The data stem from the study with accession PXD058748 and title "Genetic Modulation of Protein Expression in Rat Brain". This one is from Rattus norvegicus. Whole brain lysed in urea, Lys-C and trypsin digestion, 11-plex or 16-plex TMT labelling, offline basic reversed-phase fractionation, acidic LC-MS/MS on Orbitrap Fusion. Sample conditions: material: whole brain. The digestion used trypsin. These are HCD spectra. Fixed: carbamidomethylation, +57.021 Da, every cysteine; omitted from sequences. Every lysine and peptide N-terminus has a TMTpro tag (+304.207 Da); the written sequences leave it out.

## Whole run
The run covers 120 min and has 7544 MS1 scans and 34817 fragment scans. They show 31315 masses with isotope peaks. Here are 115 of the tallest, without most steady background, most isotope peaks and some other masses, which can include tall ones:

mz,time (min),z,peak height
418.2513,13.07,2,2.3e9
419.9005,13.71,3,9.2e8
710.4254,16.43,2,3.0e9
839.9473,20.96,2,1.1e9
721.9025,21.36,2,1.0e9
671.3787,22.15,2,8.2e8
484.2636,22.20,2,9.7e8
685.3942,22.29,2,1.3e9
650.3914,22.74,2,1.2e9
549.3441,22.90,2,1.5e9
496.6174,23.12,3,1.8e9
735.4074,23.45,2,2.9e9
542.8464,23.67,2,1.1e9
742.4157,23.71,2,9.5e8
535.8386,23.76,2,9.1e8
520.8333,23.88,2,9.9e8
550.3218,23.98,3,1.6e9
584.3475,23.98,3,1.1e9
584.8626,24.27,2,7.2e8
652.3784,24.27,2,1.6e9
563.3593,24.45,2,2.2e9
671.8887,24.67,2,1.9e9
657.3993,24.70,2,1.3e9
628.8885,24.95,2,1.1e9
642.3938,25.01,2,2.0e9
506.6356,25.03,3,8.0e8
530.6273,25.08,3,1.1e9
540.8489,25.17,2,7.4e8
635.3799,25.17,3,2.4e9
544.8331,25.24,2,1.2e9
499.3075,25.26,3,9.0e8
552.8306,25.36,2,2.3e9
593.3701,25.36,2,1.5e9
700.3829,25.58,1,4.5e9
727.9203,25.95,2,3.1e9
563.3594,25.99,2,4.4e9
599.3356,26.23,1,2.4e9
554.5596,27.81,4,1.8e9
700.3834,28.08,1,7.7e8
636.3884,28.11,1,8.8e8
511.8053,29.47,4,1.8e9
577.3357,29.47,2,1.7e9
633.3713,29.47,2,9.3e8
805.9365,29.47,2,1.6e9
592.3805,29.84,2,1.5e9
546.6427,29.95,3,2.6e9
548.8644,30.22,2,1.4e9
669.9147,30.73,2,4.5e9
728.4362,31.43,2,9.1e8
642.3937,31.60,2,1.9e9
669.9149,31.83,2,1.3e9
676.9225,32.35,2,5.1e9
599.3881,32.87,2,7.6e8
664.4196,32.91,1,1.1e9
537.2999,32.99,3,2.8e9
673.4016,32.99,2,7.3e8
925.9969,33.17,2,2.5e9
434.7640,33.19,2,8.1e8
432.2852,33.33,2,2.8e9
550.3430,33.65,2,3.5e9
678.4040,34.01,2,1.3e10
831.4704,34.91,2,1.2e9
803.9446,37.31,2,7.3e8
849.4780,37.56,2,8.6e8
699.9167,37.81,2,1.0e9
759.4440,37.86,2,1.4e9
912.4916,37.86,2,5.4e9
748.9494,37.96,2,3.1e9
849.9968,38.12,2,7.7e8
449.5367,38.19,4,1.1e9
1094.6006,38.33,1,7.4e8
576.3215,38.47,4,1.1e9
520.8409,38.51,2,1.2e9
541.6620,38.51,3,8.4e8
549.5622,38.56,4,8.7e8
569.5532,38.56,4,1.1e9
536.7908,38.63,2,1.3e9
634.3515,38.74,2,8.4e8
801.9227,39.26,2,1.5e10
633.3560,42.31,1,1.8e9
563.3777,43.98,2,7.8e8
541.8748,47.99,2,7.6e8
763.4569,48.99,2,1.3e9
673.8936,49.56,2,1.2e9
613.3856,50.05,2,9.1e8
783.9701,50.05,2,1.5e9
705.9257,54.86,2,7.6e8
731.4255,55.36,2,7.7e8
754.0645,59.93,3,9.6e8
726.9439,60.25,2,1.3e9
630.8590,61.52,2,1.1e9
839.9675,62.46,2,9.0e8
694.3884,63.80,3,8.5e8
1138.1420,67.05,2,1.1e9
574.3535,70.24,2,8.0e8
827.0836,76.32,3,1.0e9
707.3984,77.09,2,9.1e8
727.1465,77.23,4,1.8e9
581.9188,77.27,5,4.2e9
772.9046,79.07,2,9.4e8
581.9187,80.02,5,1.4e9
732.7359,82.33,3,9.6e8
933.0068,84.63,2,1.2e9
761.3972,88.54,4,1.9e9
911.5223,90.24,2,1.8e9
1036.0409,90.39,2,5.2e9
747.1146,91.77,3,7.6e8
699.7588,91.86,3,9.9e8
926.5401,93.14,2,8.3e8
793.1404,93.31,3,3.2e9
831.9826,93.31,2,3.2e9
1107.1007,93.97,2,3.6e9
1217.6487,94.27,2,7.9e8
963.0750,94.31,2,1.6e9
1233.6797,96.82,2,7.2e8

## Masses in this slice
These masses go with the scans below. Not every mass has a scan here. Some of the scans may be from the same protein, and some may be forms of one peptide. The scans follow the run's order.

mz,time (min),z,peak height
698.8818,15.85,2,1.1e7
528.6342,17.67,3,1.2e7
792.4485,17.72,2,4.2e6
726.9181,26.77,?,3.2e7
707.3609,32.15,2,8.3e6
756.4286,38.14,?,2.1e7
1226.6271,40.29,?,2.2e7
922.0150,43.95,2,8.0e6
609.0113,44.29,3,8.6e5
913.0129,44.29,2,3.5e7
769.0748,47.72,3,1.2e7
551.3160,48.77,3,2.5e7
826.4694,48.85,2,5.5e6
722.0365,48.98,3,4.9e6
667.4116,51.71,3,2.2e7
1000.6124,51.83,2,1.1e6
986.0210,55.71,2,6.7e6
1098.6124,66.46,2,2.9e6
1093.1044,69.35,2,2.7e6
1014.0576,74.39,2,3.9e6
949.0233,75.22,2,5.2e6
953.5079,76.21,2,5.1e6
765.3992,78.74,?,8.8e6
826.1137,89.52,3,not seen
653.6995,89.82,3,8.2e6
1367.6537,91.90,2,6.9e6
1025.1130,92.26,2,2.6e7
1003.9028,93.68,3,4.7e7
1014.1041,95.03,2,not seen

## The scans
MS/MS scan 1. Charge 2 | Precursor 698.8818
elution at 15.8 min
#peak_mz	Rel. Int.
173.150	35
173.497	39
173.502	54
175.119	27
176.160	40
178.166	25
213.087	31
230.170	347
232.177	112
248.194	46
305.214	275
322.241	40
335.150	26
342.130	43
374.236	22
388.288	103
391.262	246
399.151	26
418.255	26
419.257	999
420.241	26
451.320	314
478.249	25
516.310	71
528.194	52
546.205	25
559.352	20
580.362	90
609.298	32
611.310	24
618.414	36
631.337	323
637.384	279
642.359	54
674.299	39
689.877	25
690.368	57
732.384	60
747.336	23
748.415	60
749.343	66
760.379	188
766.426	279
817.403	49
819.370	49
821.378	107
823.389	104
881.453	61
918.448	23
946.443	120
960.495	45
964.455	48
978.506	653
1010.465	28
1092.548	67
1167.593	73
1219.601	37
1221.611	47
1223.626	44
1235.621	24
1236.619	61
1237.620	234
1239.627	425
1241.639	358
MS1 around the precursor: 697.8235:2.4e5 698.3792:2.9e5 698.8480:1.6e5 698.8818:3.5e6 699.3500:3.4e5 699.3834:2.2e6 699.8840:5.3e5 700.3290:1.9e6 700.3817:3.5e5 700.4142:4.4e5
Suggested sequence: NPDEGEK
Confidence: 99%
Lower-ranked matches: none
Marked peaks:
419.257  b1
978.506  y6
631.337  b3
451.320  y1
637.384  y3
766.426  y4
305.214  cleaved tag
391.262  a1
760.379  b4
946.443  b6
580.362  y2
516.310  b2
881.453  y5
748.415  y4-H2O
732.384  a4
690.368  p-NH3²⁺
528.194  internal-PDEGE
817.403  b5
960.495  y6-H2O
342.130  internal-PDE
213.087  internal-PD
399.151  internal-PDEG
689.877  p-H2O²⁺
918.448  a6

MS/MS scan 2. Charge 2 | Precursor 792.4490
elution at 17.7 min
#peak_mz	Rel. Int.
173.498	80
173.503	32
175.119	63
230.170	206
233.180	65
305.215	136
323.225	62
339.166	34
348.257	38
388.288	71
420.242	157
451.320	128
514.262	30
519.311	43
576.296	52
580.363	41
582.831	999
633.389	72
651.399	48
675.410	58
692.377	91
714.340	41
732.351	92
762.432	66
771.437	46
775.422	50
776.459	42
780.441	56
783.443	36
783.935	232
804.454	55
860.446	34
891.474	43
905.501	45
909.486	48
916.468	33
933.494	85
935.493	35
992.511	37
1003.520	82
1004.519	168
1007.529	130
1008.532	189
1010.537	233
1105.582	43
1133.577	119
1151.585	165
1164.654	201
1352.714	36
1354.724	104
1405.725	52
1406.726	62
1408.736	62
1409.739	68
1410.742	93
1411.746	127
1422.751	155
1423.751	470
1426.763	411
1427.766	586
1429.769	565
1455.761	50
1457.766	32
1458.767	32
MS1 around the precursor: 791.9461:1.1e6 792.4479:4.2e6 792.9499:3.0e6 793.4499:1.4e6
Suggested sequence: DVREEAEK
Confidence: 99%
Lower-ranked matches: none
Marked peaks:
582.831  y7²⁺
783.935  p-NH3²⁺
1164.654  y7
420.242  b1
305.215  cleaved tag
451.320  y1
1133.577  b7
933.494  b5
633.389  y3-H2O
762.432  y4-H2O
675.410  b3
780.441  y4
804.454  b4
909.486  y5
651.399  y3
905.501  a5
1105.582  a7
891.474  y5-H2O
519.311  b2
776.459  a4
580.363  y2
783.443  p-H2O²⁺
916.468  b5-NH3
514.262  internal-VREE

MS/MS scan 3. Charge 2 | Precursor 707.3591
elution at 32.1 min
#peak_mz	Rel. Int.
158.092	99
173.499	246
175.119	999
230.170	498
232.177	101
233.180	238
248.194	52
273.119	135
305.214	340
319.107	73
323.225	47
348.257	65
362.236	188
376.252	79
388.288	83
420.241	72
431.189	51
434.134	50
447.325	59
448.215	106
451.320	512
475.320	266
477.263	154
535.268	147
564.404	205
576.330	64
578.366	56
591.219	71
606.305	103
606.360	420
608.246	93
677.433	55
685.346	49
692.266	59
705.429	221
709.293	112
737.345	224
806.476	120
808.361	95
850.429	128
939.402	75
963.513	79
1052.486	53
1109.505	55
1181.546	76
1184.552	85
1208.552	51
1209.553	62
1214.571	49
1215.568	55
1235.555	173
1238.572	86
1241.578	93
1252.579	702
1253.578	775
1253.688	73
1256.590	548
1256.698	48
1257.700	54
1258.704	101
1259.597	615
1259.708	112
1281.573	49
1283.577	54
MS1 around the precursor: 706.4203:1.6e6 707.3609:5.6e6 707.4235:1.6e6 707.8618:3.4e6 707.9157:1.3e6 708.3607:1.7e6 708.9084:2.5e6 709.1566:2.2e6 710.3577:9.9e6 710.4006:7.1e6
Suggested sequence: GLMVTCGTDR
Confidence: 99%
Lower-ranked matches: none
Marked peaks:
175.119  y1
606.360  b3
305.214  cleaved tag
475.320  b2
705.429  b4
362.236  b1
273.119  y2-NH3
806.476  b5
709.293  y6
448.215  y4
158.092  y1-NH3
808.361  y7
608.246  y5
939.402  y8
319.107  internal-TCG
591.219  y5-NH3
447.325  a2
692.266  y6-NH3
578.366  a3
677.433  a4
1052.486  y9
431.189  y4-NH3
434.134  internal-CGTD

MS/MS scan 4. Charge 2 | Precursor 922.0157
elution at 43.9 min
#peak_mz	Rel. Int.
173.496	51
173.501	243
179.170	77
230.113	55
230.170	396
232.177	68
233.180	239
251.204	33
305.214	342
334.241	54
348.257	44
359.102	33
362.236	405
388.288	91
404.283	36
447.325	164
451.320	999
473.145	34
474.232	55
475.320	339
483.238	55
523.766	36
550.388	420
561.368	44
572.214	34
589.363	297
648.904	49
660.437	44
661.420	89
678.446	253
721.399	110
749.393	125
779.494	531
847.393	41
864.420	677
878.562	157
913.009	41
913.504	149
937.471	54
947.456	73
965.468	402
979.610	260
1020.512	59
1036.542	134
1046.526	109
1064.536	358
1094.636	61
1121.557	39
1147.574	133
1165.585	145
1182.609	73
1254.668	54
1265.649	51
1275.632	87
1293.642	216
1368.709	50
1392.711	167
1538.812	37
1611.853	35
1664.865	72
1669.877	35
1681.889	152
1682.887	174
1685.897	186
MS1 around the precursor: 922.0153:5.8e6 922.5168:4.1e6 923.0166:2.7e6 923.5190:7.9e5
Suggested sequence: GLNCDTVTQVK
Confidence: 99%
Lower-ranked matches: none
Marked peaks:
451.320  y1
864.420  b5
779.494  y4
550.388  y2
362.236  b1
965.468  b6
1064.536  b7
305.214  cleaved tag
475.320  b2
589.363  b3
979.610  y6
678.446  y3
1293.642  b9
1392.711  b10
447.325  a2
878.562  y5
913.504  p-NH3²⁺
1165.585  b8
1036.542  a7
1147.574  b8-H2O
749.393  b4
721.399  a4
1046.526  b7-H2O
661.420  y3-NH3
1275.632  b9-H2O
947.456  b6-H2O
1094.636  y7
230.113  internal-TQ
1254.668  y8
334.241  a1
937.471  a6
1265.649  a9
1368.709  y9
561.368  a3
660.437  y3-H2O
913.009  p-H2O²⁺
847.393  b5-NH3

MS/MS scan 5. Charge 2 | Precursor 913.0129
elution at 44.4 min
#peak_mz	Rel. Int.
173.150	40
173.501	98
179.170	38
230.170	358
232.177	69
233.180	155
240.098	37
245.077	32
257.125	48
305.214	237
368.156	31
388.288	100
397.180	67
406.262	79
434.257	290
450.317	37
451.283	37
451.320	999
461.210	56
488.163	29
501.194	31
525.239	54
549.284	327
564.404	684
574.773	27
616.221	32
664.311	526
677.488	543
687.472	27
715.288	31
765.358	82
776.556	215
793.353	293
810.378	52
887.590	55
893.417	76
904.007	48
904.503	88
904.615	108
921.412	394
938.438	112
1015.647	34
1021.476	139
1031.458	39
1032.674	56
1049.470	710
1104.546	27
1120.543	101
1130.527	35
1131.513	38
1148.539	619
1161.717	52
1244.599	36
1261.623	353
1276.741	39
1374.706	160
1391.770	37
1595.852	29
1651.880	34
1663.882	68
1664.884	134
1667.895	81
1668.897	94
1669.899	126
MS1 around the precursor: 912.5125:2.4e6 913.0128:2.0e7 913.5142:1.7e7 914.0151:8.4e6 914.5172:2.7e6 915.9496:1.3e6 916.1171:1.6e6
Suggested sequence: EDDEQQVIIK
Confidence: 99%
Lower-ranked matches: none
Marked peaks:
451.320  y1
1049.470  b6
564.404  y2
1148.539  b7
677.488  y3
664.311  b3
921.412  b5
1261.623  b8
549.284  b2
793.353  b4
434.257  b1
305.214  cleaved tag
776.556  y4
1374.706  b9
1021.476  a6
904.615  y5
1120.543  a7
904.503  p-NH3²⁺
765.358  a4
406.262  a1
893.417  a5
1032.674  y6
887.590  y5-NH3
1161.717  y7
257.125  internal-QQ
904.007  p-H2O²⁺
1031.458  b6-H2O
1276.741  y8
1131.513  b7-NH3
1391.770  y9
1244.599  b8-NH3
1130.527  b7-H2O
1015.647  y6-NH3
245.077  internal-DE
501.194  internal-DEQQ
488.163  internal-DDEQ

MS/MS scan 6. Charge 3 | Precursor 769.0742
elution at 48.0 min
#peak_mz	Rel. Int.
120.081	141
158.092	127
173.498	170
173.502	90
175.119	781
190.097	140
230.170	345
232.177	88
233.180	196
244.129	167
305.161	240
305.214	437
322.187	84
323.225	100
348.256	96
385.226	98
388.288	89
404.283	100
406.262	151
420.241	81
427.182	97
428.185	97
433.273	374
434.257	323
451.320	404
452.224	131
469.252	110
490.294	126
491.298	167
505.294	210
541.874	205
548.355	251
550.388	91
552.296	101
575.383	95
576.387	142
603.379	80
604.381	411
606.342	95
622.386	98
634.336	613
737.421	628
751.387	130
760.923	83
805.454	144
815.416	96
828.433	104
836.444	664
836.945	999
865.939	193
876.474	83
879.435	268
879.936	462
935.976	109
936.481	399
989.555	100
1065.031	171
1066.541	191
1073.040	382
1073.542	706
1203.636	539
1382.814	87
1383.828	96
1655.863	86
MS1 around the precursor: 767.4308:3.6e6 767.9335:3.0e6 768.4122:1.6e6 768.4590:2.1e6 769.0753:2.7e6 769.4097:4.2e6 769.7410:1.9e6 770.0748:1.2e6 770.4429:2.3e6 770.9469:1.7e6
Suggested sequence: EAEPSQRPATEQELLFR
Confidence: 99%
Lower-ranked matches: none
Marked peaks:
836.945  y14²⁺+i
175.119  y1
836.444  y14²⁺
634.336  b3
1203.636  y10
879.936  b13²⁺+i
305.214  cleaved tag
936.481  y16²⁺
434.257  b1
879.435  b13²⁺
548.355  y4
305.161  y2-NH3
505.294  b2
406.262  a1
805.454  y6
120.081  immonium F
158.092  y1-NH3
469.252  internal-PSQR
935.976  b14²⁺
606.342  a3
322.187  y2

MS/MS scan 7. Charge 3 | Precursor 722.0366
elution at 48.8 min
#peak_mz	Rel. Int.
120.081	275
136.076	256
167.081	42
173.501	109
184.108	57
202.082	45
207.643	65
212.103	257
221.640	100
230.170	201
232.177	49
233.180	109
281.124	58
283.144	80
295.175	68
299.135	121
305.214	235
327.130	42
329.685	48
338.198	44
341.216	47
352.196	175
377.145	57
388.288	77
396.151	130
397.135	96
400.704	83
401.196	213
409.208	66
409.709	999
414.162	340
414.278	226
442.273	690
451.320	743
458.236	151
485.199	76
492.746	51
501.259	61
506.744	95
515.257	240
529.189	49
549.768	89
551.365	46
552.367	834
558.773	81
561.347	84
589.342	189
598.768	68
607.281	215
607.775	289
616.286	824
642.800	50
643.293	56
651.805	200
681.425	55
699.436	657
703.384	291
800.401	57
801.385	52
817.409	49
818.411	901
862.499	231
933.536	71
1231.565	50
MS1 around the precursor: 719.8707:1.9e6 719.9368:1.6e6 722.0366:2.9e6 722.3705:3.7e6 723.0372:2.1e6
Suggested sequence: HFNDPNSDAYFTK
Confidence: 99%
Lower-ranked matches: none
Marked peaks:
409.709  b4²⁺
818.411  b4
552.367  y2
616.286  b8²⁺
451.320  y1
442.273  b1
699.436  y3
414.162  internal-DPNS
703.384  b3
607.775  b8-NH3²⁺
120.081  immonium F
212.103  internal-PN
136.076  immonium Y
515.257  b6²⁺
305.214  cleaved tag
862.499  y4
414.278  a1
607.281  b8-H2O²⁺
401.196  b4-NH3²⁺
651.805  b9²⁺
589.342  b2
352.196  b3²⁺
458.236  b5²⁺
299.135  internal-PNS
221.640  b1²⁺
506.744  b6-NH3²⁺
549.768  b7-H2O²⁺
561.347  a2
400.704  b4-H2O²⁺
558.773  b7²⁺
485.199  internal-PNSDA
933.536  y5
295.175  b2²⁺
281.124  internal-PNS-H2O
184.108  internal-PN-CO
377.145  internal-FND
800.401  b4-H2O
643.293  b9-NH3²⁺
681.425  y3-H2O
801.385  b4-NH3
1231.565  b8
642.800  b9-H2O²⁺
341.216  y3-H2O²⁺
202.082  internal-NS
327.130  internal-NDP

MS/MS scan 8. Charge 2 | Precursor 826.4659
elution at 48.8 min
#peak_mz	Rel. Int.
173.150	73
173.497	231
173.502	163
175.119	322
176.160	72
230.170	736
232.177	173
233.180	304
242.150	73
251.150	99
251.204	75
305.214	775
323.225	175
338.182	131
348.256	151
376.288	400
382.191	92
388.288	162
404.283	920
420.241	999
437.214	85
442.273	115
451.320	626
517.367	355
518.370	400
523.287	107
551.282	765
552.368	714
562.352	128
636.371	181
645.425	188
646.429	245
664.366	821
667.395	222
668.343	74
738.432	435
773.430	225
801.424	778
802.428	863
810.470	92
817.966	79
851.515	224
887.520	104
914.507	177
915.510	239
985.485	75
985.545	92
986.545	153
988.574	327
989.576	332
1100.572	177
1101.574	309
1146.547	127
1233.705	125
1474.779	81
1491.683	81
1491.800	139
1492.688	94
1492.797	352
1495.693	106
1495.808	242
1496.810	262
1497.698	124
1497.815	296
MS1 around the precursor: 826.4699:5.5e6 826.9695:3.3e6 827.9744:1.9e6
Suggested sequence: DMIHIADTK
Confidence: 99%
Lower-ranked matches: none
Marked peaks:
420.241  b1
664.366  b3
801.424  b4
305.214  cleaved tag
551.282  b2
552.368  y2
451.320  y1
738.432  y4
989.576  y6+i
988.574  y6
773.430  a4
851.515  y5
667.395  y3
636.371  a3
1100.572  b7
914.507  b5
523.287  a2
382.191  internal-MIH
985.545  b6
437.214  internal-HIAD

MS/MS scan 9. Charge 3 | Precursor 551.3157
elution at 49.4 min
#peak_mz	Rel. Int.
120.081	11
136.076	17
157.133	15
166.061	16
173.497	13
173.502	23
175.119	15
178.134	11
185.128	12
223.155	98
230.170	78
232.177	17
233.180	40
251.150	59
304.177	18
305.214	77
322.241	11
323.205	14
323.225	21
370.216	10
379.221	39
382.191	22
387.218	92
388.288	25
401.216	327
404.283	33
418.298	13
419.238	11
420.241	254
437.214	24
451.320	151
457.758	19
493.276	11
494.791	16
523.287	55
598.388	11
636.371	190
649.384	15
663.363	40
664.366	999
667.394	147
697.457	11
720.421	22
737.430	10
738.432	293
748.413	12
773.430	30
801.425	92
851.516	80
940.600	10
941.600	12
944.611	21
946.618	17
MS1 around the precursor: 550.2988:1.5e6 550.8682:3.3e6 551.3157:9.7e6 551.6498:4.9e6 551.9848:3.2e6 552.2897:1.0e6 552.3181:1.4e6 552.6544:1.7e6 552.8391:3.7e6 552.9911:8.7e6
The same neutral mass as scan 8, in a different charge state. The peaks in common include that scan's b1, b3, b4, y1, y3, y4 and y5.
Suggested sequence: DMIHIADTK
Confidence: 99%
Lower-ranked matches: none
Marked peaks:
664.366  b3
401.216  b4²⁺
738.432  y4
420.241  b1
636.371  a3
451.320  y1
667.394  y3
223.155  internal-IH-CO
801.425  b4
851.516  y5
305.214  cleaved tag
251.150  internal-IH
523.287  a2
773.430  a4
437.214  internal-HIAD
720.421  y4-H2O
382.191  internal-MIH
457.758  b5²⁺
494.791  y6²⁺
649.384  y3-H2O
157.133  internal-IA-CO
185.128  internal-IA
493.276  b6²⁺

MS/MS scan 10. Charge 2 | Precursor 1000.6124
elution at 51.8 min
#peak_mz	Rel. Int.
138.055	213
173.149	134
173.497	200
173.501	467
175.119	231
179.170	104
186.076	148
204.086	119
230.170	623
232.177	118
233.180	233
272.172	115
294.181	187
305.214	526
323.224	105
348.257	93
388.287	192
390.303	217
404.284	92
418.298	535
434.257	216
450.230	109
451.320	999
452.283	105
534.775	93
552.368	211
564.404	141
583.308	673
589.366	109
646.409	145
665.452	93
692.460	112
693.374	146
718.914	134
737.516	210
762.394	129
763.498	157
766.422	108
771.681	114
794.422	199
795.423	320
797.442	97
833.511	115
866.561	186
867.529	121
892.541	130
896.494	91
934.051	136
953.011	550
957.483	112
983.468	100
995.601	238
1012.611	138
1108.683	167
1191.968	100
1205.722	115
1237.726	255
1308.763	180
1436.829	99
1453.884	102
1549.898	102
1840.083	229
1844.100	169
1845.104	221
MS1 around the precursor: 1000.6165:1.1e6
Suggested sequence: KEEIEAQIK
Confidence: 99%
Lower-ranked matches: none
Marked peaks:
451.320  y1
305.214  cleaved tag
1237.726  b5
995.601  b3
737.516  b1
866.561  b2
1308.763  b6
1108.683  b4
763.498  y4
564.404  y2
718.914  b7²⁺
892.541  y5
692.460  y3
1549.898  b8
1436.829  b7

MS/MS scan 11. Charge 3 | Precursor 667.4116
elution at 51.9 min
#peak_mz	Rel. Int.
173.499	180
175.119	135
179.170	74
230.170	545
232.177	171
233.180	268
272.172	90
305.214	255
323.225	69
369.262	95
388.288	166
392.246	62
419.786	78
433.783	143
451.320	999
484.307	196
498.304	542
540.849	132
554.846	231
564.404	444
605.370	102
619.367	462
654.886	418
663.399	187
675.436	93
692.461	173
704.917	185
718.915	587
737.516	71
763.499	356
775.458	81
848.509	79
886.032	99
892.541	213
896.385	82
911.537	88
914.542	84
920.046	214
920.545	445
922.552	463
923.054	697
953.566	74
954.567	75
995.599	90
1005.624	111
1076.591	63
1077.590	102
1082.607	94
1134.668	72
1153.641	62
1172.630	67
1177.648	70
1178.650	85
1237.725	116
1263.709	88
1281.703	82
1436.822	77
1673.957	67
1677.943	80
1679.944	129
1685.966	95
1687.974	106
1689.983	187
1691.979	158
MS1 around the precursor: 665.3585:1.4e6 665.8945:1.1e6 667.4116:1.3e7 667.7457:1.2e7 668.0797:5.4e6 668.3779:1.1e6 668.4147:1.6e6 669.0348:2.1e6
The same neutral mass as scan 10, in a different charge state and at about the same time. Recurring here: that scan's b5, b7, b7²⁺, y1, y2, y3, y4 and y5.
Suggested sequence: KEEIEAQIK
Confidence: 99%
Lower-ranked matches: none
Marked peaks:
451.320  y1
718.915  b7²⁺
498.304  b3²⁺
619.367  b5²⁺
564.404  y2
654.886  b6²⁺
763.499  y4
305.214  cleaved tag
554.846  b4²⁺
892.541  y5
692.461  y3
433.783  b2²⁺
1237.725  b5
1005.624  y6
369.262  b1²⁺
675.436  y3-NH3
995.599  b3
1263.709  y8
775.458  b8²⁺
1436.822  b7
1134.668  y7
737.516  b1

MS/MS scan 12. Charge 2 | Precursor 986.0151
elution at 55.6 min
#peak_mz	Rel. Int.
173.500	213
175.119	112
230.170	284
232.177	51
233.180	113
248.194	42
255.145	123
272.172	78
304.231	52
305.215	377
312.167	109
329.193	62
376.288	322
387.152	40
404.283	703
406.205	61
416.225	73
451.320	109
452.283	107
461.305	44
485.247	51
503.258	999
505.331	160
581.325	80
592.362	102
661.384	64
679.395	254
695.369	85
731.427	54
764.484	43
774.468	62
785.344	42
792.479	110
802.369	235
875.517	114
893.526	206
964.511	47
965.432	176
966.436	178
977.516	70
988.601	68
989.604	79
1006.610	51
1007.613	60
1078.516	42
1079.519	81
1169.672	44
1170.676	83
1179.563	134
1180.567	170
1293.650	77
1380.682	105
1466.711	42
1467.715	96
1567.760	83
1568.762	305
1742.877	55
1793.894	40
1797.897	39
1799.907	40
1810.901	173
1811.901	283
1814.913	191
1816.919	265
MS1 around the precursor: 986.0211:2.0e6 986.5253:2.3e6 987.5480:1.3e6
Suggested sequence: VTSSITIYPSDSSGPR
Confidence: 90%
Lower-ranked matches: none
Marked peaks:
503.258  y5
404.283  b1
305.215  cleaved tag
376.288  a1
679.395  b4
802.369  y8
893.526  b6
966.436  y9+i
965.432  y9
1180.567  y11+i
505.331  b2
1179.563  y11
255.145  y2-NH3
875.517  b6-H2O
175.119  y1
792.479  b5
312.167  y3-NH3
592.362  b3
1567.760  y15
989.604  b7-H2O+i
272.172  y2
416.225  y4
977.516  p-NH3²⁺
988.601  b7-H2O
661.384  b4-H2O
329.193  y3
774.468  b5-H2O
1007.613  b7+i
485.247  y5-H2O
1006.610  b7
1169.672  b8
764.484  a5
1466.711  y14
785.344  y8-NH3
1078.516  y10
387.152  internal-PSDS

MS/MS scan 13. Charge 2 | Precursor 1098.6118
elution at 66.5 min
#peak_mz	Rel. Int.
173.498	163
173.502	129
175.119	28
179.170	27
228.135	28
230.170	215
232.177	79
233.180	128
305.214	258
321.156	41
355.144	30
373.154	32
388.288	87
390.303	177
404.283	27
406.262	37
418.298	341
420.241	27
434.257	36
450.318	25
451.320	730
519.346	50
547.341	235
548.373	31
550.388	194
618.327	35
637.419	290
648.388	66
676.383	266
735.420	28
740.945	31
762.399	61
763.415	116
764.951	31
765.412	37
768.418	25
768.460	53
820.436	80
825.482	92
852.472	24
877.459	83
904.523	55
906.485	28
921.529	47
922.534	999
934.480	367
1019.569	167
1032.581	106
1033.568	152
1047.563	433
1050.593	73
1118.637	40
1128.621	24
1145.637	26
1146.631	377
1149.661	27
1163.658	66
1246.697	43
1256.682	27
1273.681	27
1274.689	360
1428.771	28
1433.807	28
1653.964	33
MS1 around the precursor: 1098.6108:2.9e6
Suggested sequence: LEESGGGLVQPGMSVK
Confidence: 99%
Lower-ranked matches: none
Marked peaks:
922.534  y6
451.320  y1
1047.563  b8
1146.631  b9
934.480  b7
1274.689  b10
418.298  b1
637.419  y3
676.383  b3
305.214  cleaved tag
547.341  b2
550.388  y2
390.303  a1
1019.569  a8
1033.568  y7-NH3
763.415  b4
1032.581  y7-H2O
825.482  y5
877.459  b6
820.436  b5
1050.593  y7
648.388  a3
904.523  y6-H2O
768.460  y4
519.346  a2
1246.697  a10
1118.637  a9
373.154  internal-PGMS
228.135  internal-VQ
1428.771  b12
735.420  a4
906.485  a7
1433.807  y12
1256.682  b10-H2O
1149.661  y8
1128.621  b9-H2O

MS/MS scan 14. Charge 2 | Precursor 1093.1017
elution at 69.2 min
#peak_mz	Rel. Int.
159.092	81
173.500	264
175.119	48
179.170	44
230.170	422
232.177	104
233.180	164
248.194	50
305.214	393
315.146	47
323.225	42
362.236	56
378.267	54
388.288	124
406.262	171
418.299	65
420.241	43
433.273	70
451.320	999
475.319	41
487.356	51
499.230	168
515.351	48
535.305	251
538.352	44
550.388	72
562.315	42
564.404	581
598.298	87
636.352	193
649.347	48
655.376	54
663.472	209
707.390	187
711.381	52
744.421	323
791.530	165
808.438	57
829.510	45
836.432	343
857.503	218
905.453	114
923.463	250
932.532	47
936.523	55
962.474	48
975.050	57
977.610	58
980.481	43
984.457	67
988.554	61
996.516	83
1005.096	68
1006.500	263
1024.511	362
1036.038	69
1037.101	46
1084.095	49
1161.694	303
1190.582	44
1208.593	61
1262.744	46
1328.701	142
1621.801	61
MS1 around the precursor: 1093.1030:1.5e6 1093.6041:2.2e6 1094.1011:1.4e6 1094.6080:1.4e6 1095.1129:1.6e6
Suggested sequence: TETAESTPSWQVLK
Confidence: 99%
Lower-ranked matches: none
Marked peaks:
451.320  y1
564.404  y2
305.214  cleaved tag
1024.511  b7
836.432  b5
1161.694  y7
1006.500  b7-H2O
535.305  b2
923.463  b6
663.472  y3
636.352  b3
707.390  b4
406.262  b1
499.230  internal-PSWQ
791.530  y4
905.453  b6-H2O
598.298  internal-PSWQV
996.516  a7
159.092  immonium W
1208.593  b9
1621.801  b12
977.610  y5
808.438  a5
378.267  a1
711.381  internal-PSWQVL
1084.095  p-H2O²⁺
315.146  internal-WQ
1262.744  y8
1190.582  b9-H2O

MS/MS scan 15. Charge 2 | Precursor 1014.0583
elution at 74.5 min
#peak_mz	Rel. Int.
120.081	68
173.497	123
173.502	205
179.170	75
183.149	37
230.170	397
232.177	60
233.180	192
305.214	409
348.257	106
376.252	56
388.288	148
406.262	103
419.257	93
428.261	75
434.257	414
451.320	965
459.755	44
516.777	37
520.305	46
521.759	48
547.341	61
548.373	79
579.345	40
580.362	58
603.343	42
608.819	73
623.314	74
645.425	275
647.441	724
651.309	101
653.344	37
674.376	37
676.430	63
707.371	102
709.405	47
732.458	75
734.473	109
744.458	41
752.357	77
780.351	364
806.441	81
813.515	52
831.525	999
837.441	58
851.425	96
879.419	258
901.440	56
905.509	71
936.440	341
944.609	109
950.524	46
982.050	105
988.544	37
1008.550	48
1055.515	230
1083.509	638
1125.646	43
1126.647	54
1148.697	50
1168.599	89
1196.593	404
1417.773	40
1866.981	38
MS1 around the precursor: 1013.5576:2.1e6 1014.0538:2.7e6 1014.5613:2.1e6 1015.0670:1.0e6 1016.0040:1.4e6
Suggested sequence: EGCEVGFIPSPVK
Confidence: 99%
Lower-ranked matches: none
Marked peaks:
831.525  y5
451.320  y1
647.441  y3
1083.509  b7
434.257  b1
305.214  cleaved tag
1196.593  b8
780.351  b4
936.440  b6
879.419  b5
1055.515  a7
944.609  y6
734.473  y4
406.262  a1
651.309  b3
851.425  a5
1168.599  a8
752.357  a4
623.314  a3
120.081  immonium F
813.515  y5-H2O
1148.697  y8

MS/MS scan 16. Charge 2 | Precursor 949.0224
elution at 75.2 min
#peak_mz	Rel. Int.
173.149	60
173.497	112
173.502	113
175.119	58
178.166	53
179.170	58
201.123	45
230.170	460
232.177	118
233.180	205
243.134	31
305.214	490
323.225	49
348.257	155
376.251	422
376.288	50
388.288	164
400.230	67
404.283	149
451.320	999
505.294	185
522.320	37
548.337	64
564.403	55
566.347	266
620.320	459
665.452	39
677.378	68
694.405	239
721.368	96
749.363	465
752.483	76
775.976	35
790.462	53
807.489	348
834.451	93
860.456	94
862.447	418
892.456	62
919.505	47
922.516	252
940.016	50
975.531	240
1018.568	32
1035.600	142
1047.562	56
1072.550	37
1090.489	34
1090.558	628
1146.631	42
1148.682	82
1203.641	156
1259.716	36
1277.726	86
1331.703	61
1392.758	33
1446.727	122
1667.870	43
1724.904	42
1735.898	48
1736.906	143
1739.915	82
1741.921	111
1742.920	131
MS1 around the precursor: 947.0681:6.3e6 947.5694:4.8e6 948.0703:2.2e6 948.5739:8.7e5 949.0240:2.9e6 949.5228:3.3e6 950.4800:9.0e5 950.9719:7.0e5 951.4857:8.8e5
Suggested sequence: AEDELLDLQDK
Confidence: 99%
Lower-ranked matches: none
Marked peaks:
451.320  y1
1090.558  b7
305.214  cleaved tag
749.363  b4
620.320  b3
376.251  b1
862.447  b5
807.489  y4
566.347  y2
922.516  y5
975.531  b6
694.405  y3
505.294  b2
1203.641  b8
348.257  a1
1035.600  y6
1446.727  b10
721.368  a4
834.451  a5
1277.726  y8
1148.682  y7
677.378  y3-NH3
548.337  y2-H2O
1331.703  b9
790.462  y4-NH3
940.016  p-H2O²⁺
1072.550  b7-H2O
1259.716  y8-H2O
1392.758  y9
1018.568  y6-NH3
243.134  internal-EL

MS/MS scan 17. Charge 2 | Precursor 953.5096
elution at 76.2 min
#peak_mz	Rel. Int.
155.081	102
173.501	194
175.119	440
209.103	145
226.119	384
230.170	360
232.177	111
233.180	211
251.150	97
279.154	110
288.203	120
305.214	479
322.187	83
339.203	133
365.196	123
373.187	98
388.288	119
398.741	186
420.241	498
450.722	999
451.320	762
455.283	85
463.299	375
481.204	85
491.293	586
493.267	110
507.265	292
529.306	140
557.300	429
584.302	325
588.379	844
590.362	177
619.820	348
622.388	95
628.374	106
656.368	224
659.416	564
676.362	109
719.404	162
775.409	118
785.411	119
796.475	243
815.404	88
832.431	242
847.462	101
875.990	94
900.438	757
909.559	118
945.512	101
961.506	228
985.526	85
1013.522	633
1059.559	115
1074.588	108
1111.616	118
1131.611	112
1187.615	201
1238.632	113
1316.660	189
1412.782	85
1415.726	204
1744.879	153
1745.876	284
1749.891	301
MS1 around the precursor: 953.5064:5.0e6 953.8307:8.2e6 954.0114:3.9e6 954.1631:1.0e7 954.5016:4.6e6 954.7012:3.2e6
Suggested sequence: WVEQNLGPQFVER
Confidence: 99%
Lower-ranked matches: none
Marked peaks:
491.293  b1
305.214  cleaved tag
175.119  y1
463.299  a1
832.431  y7
961.506  b5
1415.726  y12
1187.615  y10
1316.660  y11
590.362  b2
719.404  b3
775.409  y6
1059.559  y9
1131.611  b7
1074.588  b6
945.512  y8
847.462  b4
373.187  internal-PQF
815.404  y7-NH3

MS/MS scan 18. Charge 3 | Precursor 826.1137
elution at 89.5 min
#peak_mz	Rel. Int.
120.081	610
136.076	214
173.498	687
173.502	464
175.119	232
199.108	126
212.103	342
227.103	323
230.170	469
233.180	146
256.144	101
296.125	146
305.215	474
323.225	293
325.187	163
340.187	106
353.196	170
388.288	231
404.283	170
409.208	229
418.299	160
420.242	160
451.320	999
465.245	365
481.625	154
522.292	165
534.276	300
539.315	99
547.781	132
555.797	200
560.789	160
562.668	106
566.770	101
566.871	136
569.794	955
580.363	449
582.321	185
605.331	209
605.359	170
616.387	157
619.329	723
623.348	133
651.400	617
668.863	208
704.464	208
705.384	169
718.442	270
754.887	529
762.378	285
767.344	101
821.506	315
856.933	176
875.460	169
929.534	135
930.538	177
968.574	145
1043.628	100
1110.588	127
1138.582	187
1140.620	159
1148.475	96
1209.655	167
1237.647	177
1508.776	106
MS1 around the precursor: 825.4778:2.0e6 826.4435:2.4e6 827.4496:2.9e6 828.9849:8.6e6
Suggested sequence: REDGGFTAVVGDFGLAEK
Confidence: 99%
Lower-ranked matches: none
Marked peaks:
451.320  y1
569.794  b8²⁺
619.329  b9²⁺
651.400  y3
120.081  immonium F
754.887  b12²⁺
305.215  cleaved tag
580.363  y2
821.506  y5
534.276  b7²⁺
668.863  b10²⁺
1138.582  b8
1237.647  b9
856.933  b14²⁺
353.196  b3²⁺
705.384  b3
1209.655  a9
560.789  b8-H2O²⁺
1140.620  y8
968.574  y6
1110.588  a8
1508.776  b12

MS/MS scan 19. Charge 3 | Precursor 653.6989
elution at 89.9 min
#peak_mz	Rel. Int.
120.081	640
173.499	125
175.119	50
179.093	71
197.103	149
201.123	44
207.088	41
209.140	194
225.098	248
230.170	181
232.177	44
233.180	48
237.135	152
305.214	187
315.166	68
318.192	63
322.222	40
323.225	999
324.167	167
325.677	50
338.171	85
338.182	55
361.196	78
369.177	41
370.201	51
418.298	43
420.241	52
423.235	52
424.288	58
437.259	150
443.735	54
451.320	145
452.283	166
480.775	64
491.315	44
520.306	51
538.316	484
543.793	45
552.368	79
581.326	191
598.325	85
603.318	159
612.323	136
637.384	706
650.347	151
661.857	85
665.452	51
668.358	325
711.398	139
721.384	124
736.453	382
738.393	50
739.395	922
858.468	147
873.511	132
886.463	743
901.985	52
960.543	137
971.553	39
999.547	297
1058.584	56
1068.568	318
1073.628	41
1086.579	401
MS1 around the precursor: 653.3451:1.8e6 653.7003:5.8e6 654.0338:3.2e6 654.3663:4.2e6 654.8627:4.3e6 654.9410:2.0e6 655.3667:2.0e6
Suggested sequence: unidentified

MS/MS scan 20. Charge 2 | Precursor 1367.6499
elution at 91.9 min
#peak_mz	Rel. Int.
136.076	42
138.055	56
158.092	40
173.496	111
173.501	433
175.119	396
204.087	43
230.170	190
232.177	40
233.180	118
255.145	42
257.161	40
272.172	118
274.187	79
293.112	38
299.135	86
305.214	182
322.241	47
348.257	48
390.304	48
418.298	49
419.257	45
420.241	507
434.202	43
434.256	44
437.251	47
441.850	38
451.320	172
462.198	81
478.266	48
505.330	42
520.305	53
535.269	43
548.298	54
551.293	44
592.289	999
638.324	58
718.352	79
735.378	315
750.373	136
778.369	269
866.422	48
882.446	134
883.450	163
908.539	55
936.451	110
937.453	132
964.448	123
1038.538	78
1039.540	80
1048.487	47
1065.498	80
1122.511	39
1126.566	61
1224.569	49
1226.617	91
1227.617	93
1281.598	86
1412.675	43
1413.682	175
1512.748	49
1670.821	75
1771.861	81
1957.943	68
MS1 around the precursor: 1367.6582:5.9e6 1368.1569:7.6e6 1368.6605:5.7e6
Suggested sequence: DGDWWTGTVGETSGVFPSNYVR
Confidence: 99%
Lower-ranked matches: none
Marked peaks:
592.289  b3
420.241  b1
175.119  y1
735.378  y6
778.369  b4
305.214  cleaved tag
750.373  a4
882.446  y7
964.448  b5
936.451  a5
1227.617  y11+i
1226.617  y11
299.135  internal-PSN
462.198  internal-PSNY
1065.498  b6
1039.540  y9+i
718.352  y6-NH3
274.187  y2
1038.538  y9
638.324  y5
437.251  y3
551.293  y4
1412.675  y13
136.076  immonium Y
257.161  y2-NH3
158.092  y1-NH3
1122.511  b7

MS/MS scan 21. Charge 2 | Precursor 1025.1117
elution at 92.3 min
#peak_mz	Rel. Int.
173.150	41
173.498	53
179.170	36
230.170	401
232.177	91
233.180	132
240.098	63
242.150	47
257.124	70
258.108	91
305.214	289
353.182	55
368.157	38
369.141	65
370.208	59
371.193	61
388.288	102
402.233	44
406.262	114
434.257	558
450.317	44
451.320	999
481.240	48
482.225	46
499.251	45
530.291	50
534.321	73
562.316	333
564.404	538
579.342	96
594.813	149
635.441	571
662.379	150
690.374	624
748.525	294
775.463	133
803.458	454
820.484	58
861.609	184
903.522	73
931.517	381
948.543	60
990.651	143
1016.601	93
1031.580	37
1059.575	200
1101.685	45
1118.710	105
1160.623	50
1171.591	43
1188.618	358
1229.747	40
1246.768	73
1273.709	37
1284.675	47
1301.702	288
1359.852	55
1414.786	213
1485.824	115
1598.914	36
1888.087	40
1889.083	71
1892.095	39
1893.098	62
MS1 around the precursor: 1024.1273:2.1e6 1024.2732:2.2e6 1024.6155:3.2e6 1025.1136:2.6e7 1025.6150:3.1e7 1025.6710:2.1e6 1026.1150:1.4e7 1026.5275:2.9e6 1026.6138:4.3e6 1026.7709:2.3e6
Suggested sequence: EQQLQQELLALK
Confidence: 99%
Lower-ranked matches: none
Marked peaks:
451.320  y1
690.374  b3
635.441  y3
434.257  b1
564.404  y2
803.458  b4
931.517  b5
1188.618  b7
562.316  b2
748.525  y4
305.214  cleaved tag
1301.702  b8
1414.786  b9
1059.575  b6
861.609  y5
662.379  a3
990.651  y6
775.463  a4
1485.824  b10
406.262  a1
1118.710  y7
1016.601  p-NH3²⁺
258.108  internal-QE
903.522  a5
534.321  a2
1246.768  y8
257.124  internal-QQ
240.098  internal-QE-H2O
371.193  internal-QEL
370.208  internal-QQL
353.182  internal-QEL-H2O
1359.852  y9
1160.623  a7
242.150  internal-QL
1284.675  b8-NH3
1101.685  y7-NH3
499.251  internal-LQQE
1171.591  b7-NH3
1229.747  y8-NH3
1273.709  a8
1031.580  a6
1598.914  b11

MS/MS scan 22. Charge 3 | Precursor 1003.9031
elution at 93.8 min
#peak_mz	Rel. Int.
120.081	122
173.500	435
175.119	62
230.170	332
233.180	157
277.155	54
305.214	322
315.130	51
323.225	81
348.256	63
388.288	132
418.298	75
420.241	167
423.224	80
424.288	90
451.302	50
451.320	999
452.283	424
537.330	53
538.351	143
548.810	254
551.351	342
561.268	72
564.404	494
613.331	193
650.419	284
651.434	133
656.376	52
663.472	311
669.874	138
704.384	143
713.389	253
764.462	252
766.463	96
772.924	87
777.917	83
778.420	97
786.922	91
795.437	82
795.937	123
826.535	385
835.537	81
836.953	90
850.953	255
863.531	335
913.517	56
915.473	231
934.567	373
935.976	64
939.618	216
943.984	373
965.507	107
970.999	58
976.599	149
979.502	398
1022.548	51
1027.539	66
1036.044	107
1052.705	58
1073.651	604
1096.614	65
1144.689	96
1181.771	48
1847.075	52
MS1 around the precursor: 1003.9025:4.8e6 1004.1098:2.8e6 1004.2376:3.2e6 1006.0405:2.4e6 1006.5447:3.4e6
Suggested sequence: DKEDELSFQEGAIIYVIK
Confidence: 99%
Lower-ranked matches: none
Marked peaks:
451.320  y1
564.404  y2
979.502  b12²⁺
826.535  y4
943.984  b11²⁺
305.214  cleaved tag
663.472  y3
850.953  b9²⁺
548.810  b4²⁺
713.389  b7²⁺
915.473  b10²⁺
939.618  y5
613.331  b5²⁺
420.241  b1
704.384  b7-H2O²⁺
669.874  b6²⁺
120.081  immonium F
1036.044  b13²⁺
778.420  b8-H2O²⁺+i
786.922  b8²⁺
777.917  b8-H2O²⁺
1027.539  b13-NH3²⁺
1096.614  b4
1052.705  y6
970.999  b12-NH3²⁺
277.155  internal-IY
315.130  internal-QEG

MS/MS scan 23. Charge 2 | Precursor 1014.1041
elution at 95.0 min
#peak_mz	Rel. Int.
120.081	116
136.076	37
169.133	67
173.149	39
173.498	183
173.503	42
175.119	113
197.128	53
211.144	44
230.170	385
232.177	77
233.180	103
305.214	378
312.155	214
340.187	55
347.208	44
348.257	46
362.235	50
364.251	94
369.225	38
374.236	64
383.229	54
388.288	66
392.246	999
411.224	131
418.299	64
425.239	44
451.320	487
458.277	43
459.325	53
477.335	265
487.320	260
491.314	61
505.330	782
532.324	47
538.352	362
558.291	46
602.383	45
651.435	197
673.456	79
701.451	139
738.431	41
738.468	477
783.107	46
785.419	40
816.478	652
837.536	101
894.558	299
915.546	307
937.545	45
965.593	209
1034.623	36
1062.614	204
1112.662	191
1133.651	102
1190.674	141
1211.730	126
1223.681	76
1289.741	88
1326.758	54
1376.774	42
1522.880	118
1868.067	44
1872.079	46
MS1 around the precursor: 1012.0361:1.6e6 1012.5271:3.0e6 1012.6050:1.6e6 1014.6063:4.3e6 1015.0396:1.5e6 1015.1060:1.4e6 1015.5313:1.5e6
Suggested sequence: SLPVDVFAGVSLSK
Confidence: 99%
Lower-ranked matches: none
Marked peaks:
392.246  b1
505.330  b2
816.478  b5
451.320  y1
738.468  y4
305.214  cleaved tag
538.352  y2
915.546  b6
894.558  y6
477.335  a2
487.320  b2-H2O
312.155  internal-PVD
965.593  y7
1062.614  b7
651.435  y3
1112.662  y8
1190.674  b9
701.451  b4
411.224  internal-PVDV
1211.730  y9
1522.880  y12
120.081  immonium F
1133.651  b8
837.536  y5
364.251  a1
1289.741  b10
673.456  a4
169.133  internal-PV-CO
1326.758  y10
197.128  internal-PV
558.291  internal-PVDVF
602.383  b3
211.144  internal-LP
425.239  internal-LPVD
1376.774  b11
1034.623  a7

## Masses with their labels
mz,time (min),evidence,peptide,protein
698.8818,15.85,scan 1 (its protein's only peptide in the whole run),NPDEGEK,Dnaja4 (rests on one peptide)
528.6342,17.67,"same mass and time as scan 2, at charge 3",DVREEAEK,Psma3
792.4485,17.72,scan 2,DVREEAEK,Psma3
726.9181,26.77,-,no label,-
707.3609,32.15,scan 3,GLMVTCGTDR,Wdfy1
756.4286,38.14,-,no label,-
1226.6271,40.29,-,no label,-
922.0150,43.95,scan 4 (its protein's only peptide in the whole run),GLNCDTVTQVK,Plxna1 (rests on one peptide)
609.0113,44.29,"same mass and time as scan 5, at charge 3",EDDEQQVIIK,Dmxl2
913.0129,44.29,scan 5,EDDEQQVIIK,Dmxl2
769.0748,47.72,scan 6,EAEPSQRPATEQELLFR,Hdac4
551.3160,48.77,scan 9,DMIHIADTK,Eif3l
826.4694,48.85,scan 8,DMIHIADTK,Eif3l
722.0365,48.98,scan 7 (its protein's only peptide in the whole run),HFNDPNSDAYFTK,Pan3 (rests on one peptide)
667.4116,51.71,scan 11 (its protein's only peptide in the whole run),KEEIEAQIK,Psmd9 (rests on one peptide)
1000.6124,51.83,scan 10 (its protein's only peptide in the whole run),KEEIEAQIK,Psmd9 (rests on one peptide)
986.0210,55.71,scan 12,VTSSITIYPSDSSGPR,Luzp1
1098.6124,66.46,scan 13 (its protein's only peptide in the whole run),LEESGGGLVQPGMSVK,Ig heavy chain V region IR2 (P01805) (rests on one peptide)
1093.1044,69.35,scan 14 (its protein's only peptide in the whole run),TETAESTPSWQVLK,Slc35b2 (rests on one peptide)
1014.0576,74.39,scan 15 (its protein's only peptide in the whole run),EGCEVGFIPSPVK,Cacnb1 (rests on one peptide)
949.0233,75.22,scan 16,AEDELLDLQDK,Luzp1
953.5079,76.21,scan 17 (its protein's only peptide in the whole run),WVEQNLGPQFVER,Nt5c (rests on one peptide)
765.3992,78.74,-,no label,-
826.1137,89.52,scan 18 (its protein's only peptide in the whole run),REDGGFTAVVGDFGLAEK,Tesk1 (rests on one peptide)
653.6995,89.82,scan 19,no label,-
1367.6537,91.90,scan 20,DGDWWTGTVGETSGVFPSNYVR,Itsn1
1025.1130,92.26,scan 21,EQQLQQELLALK,Hdac4
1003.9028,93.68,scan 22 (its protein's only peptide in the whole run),DKEDELSFQEGAIIYVIK,Abi2 (rests on one peptide)
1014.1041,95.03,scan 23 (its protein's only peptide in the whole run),SLPVDVFAGVSLSK,Slitrk1 (rests on one peptide)

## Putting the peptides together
- Scans 6 and 21: 2 peptides of Histone deacetylase 4 (Hdac4, Q99P99). These scans cover residues 67-78 and 573-589 of its 1077 residues.
- Scans 12 and 16: 2 peptides of Leucine zipper protein 1 (Luzp1, Q9ESV1). These scans cover residues 40-50 and 793-808 of its 1051 residues.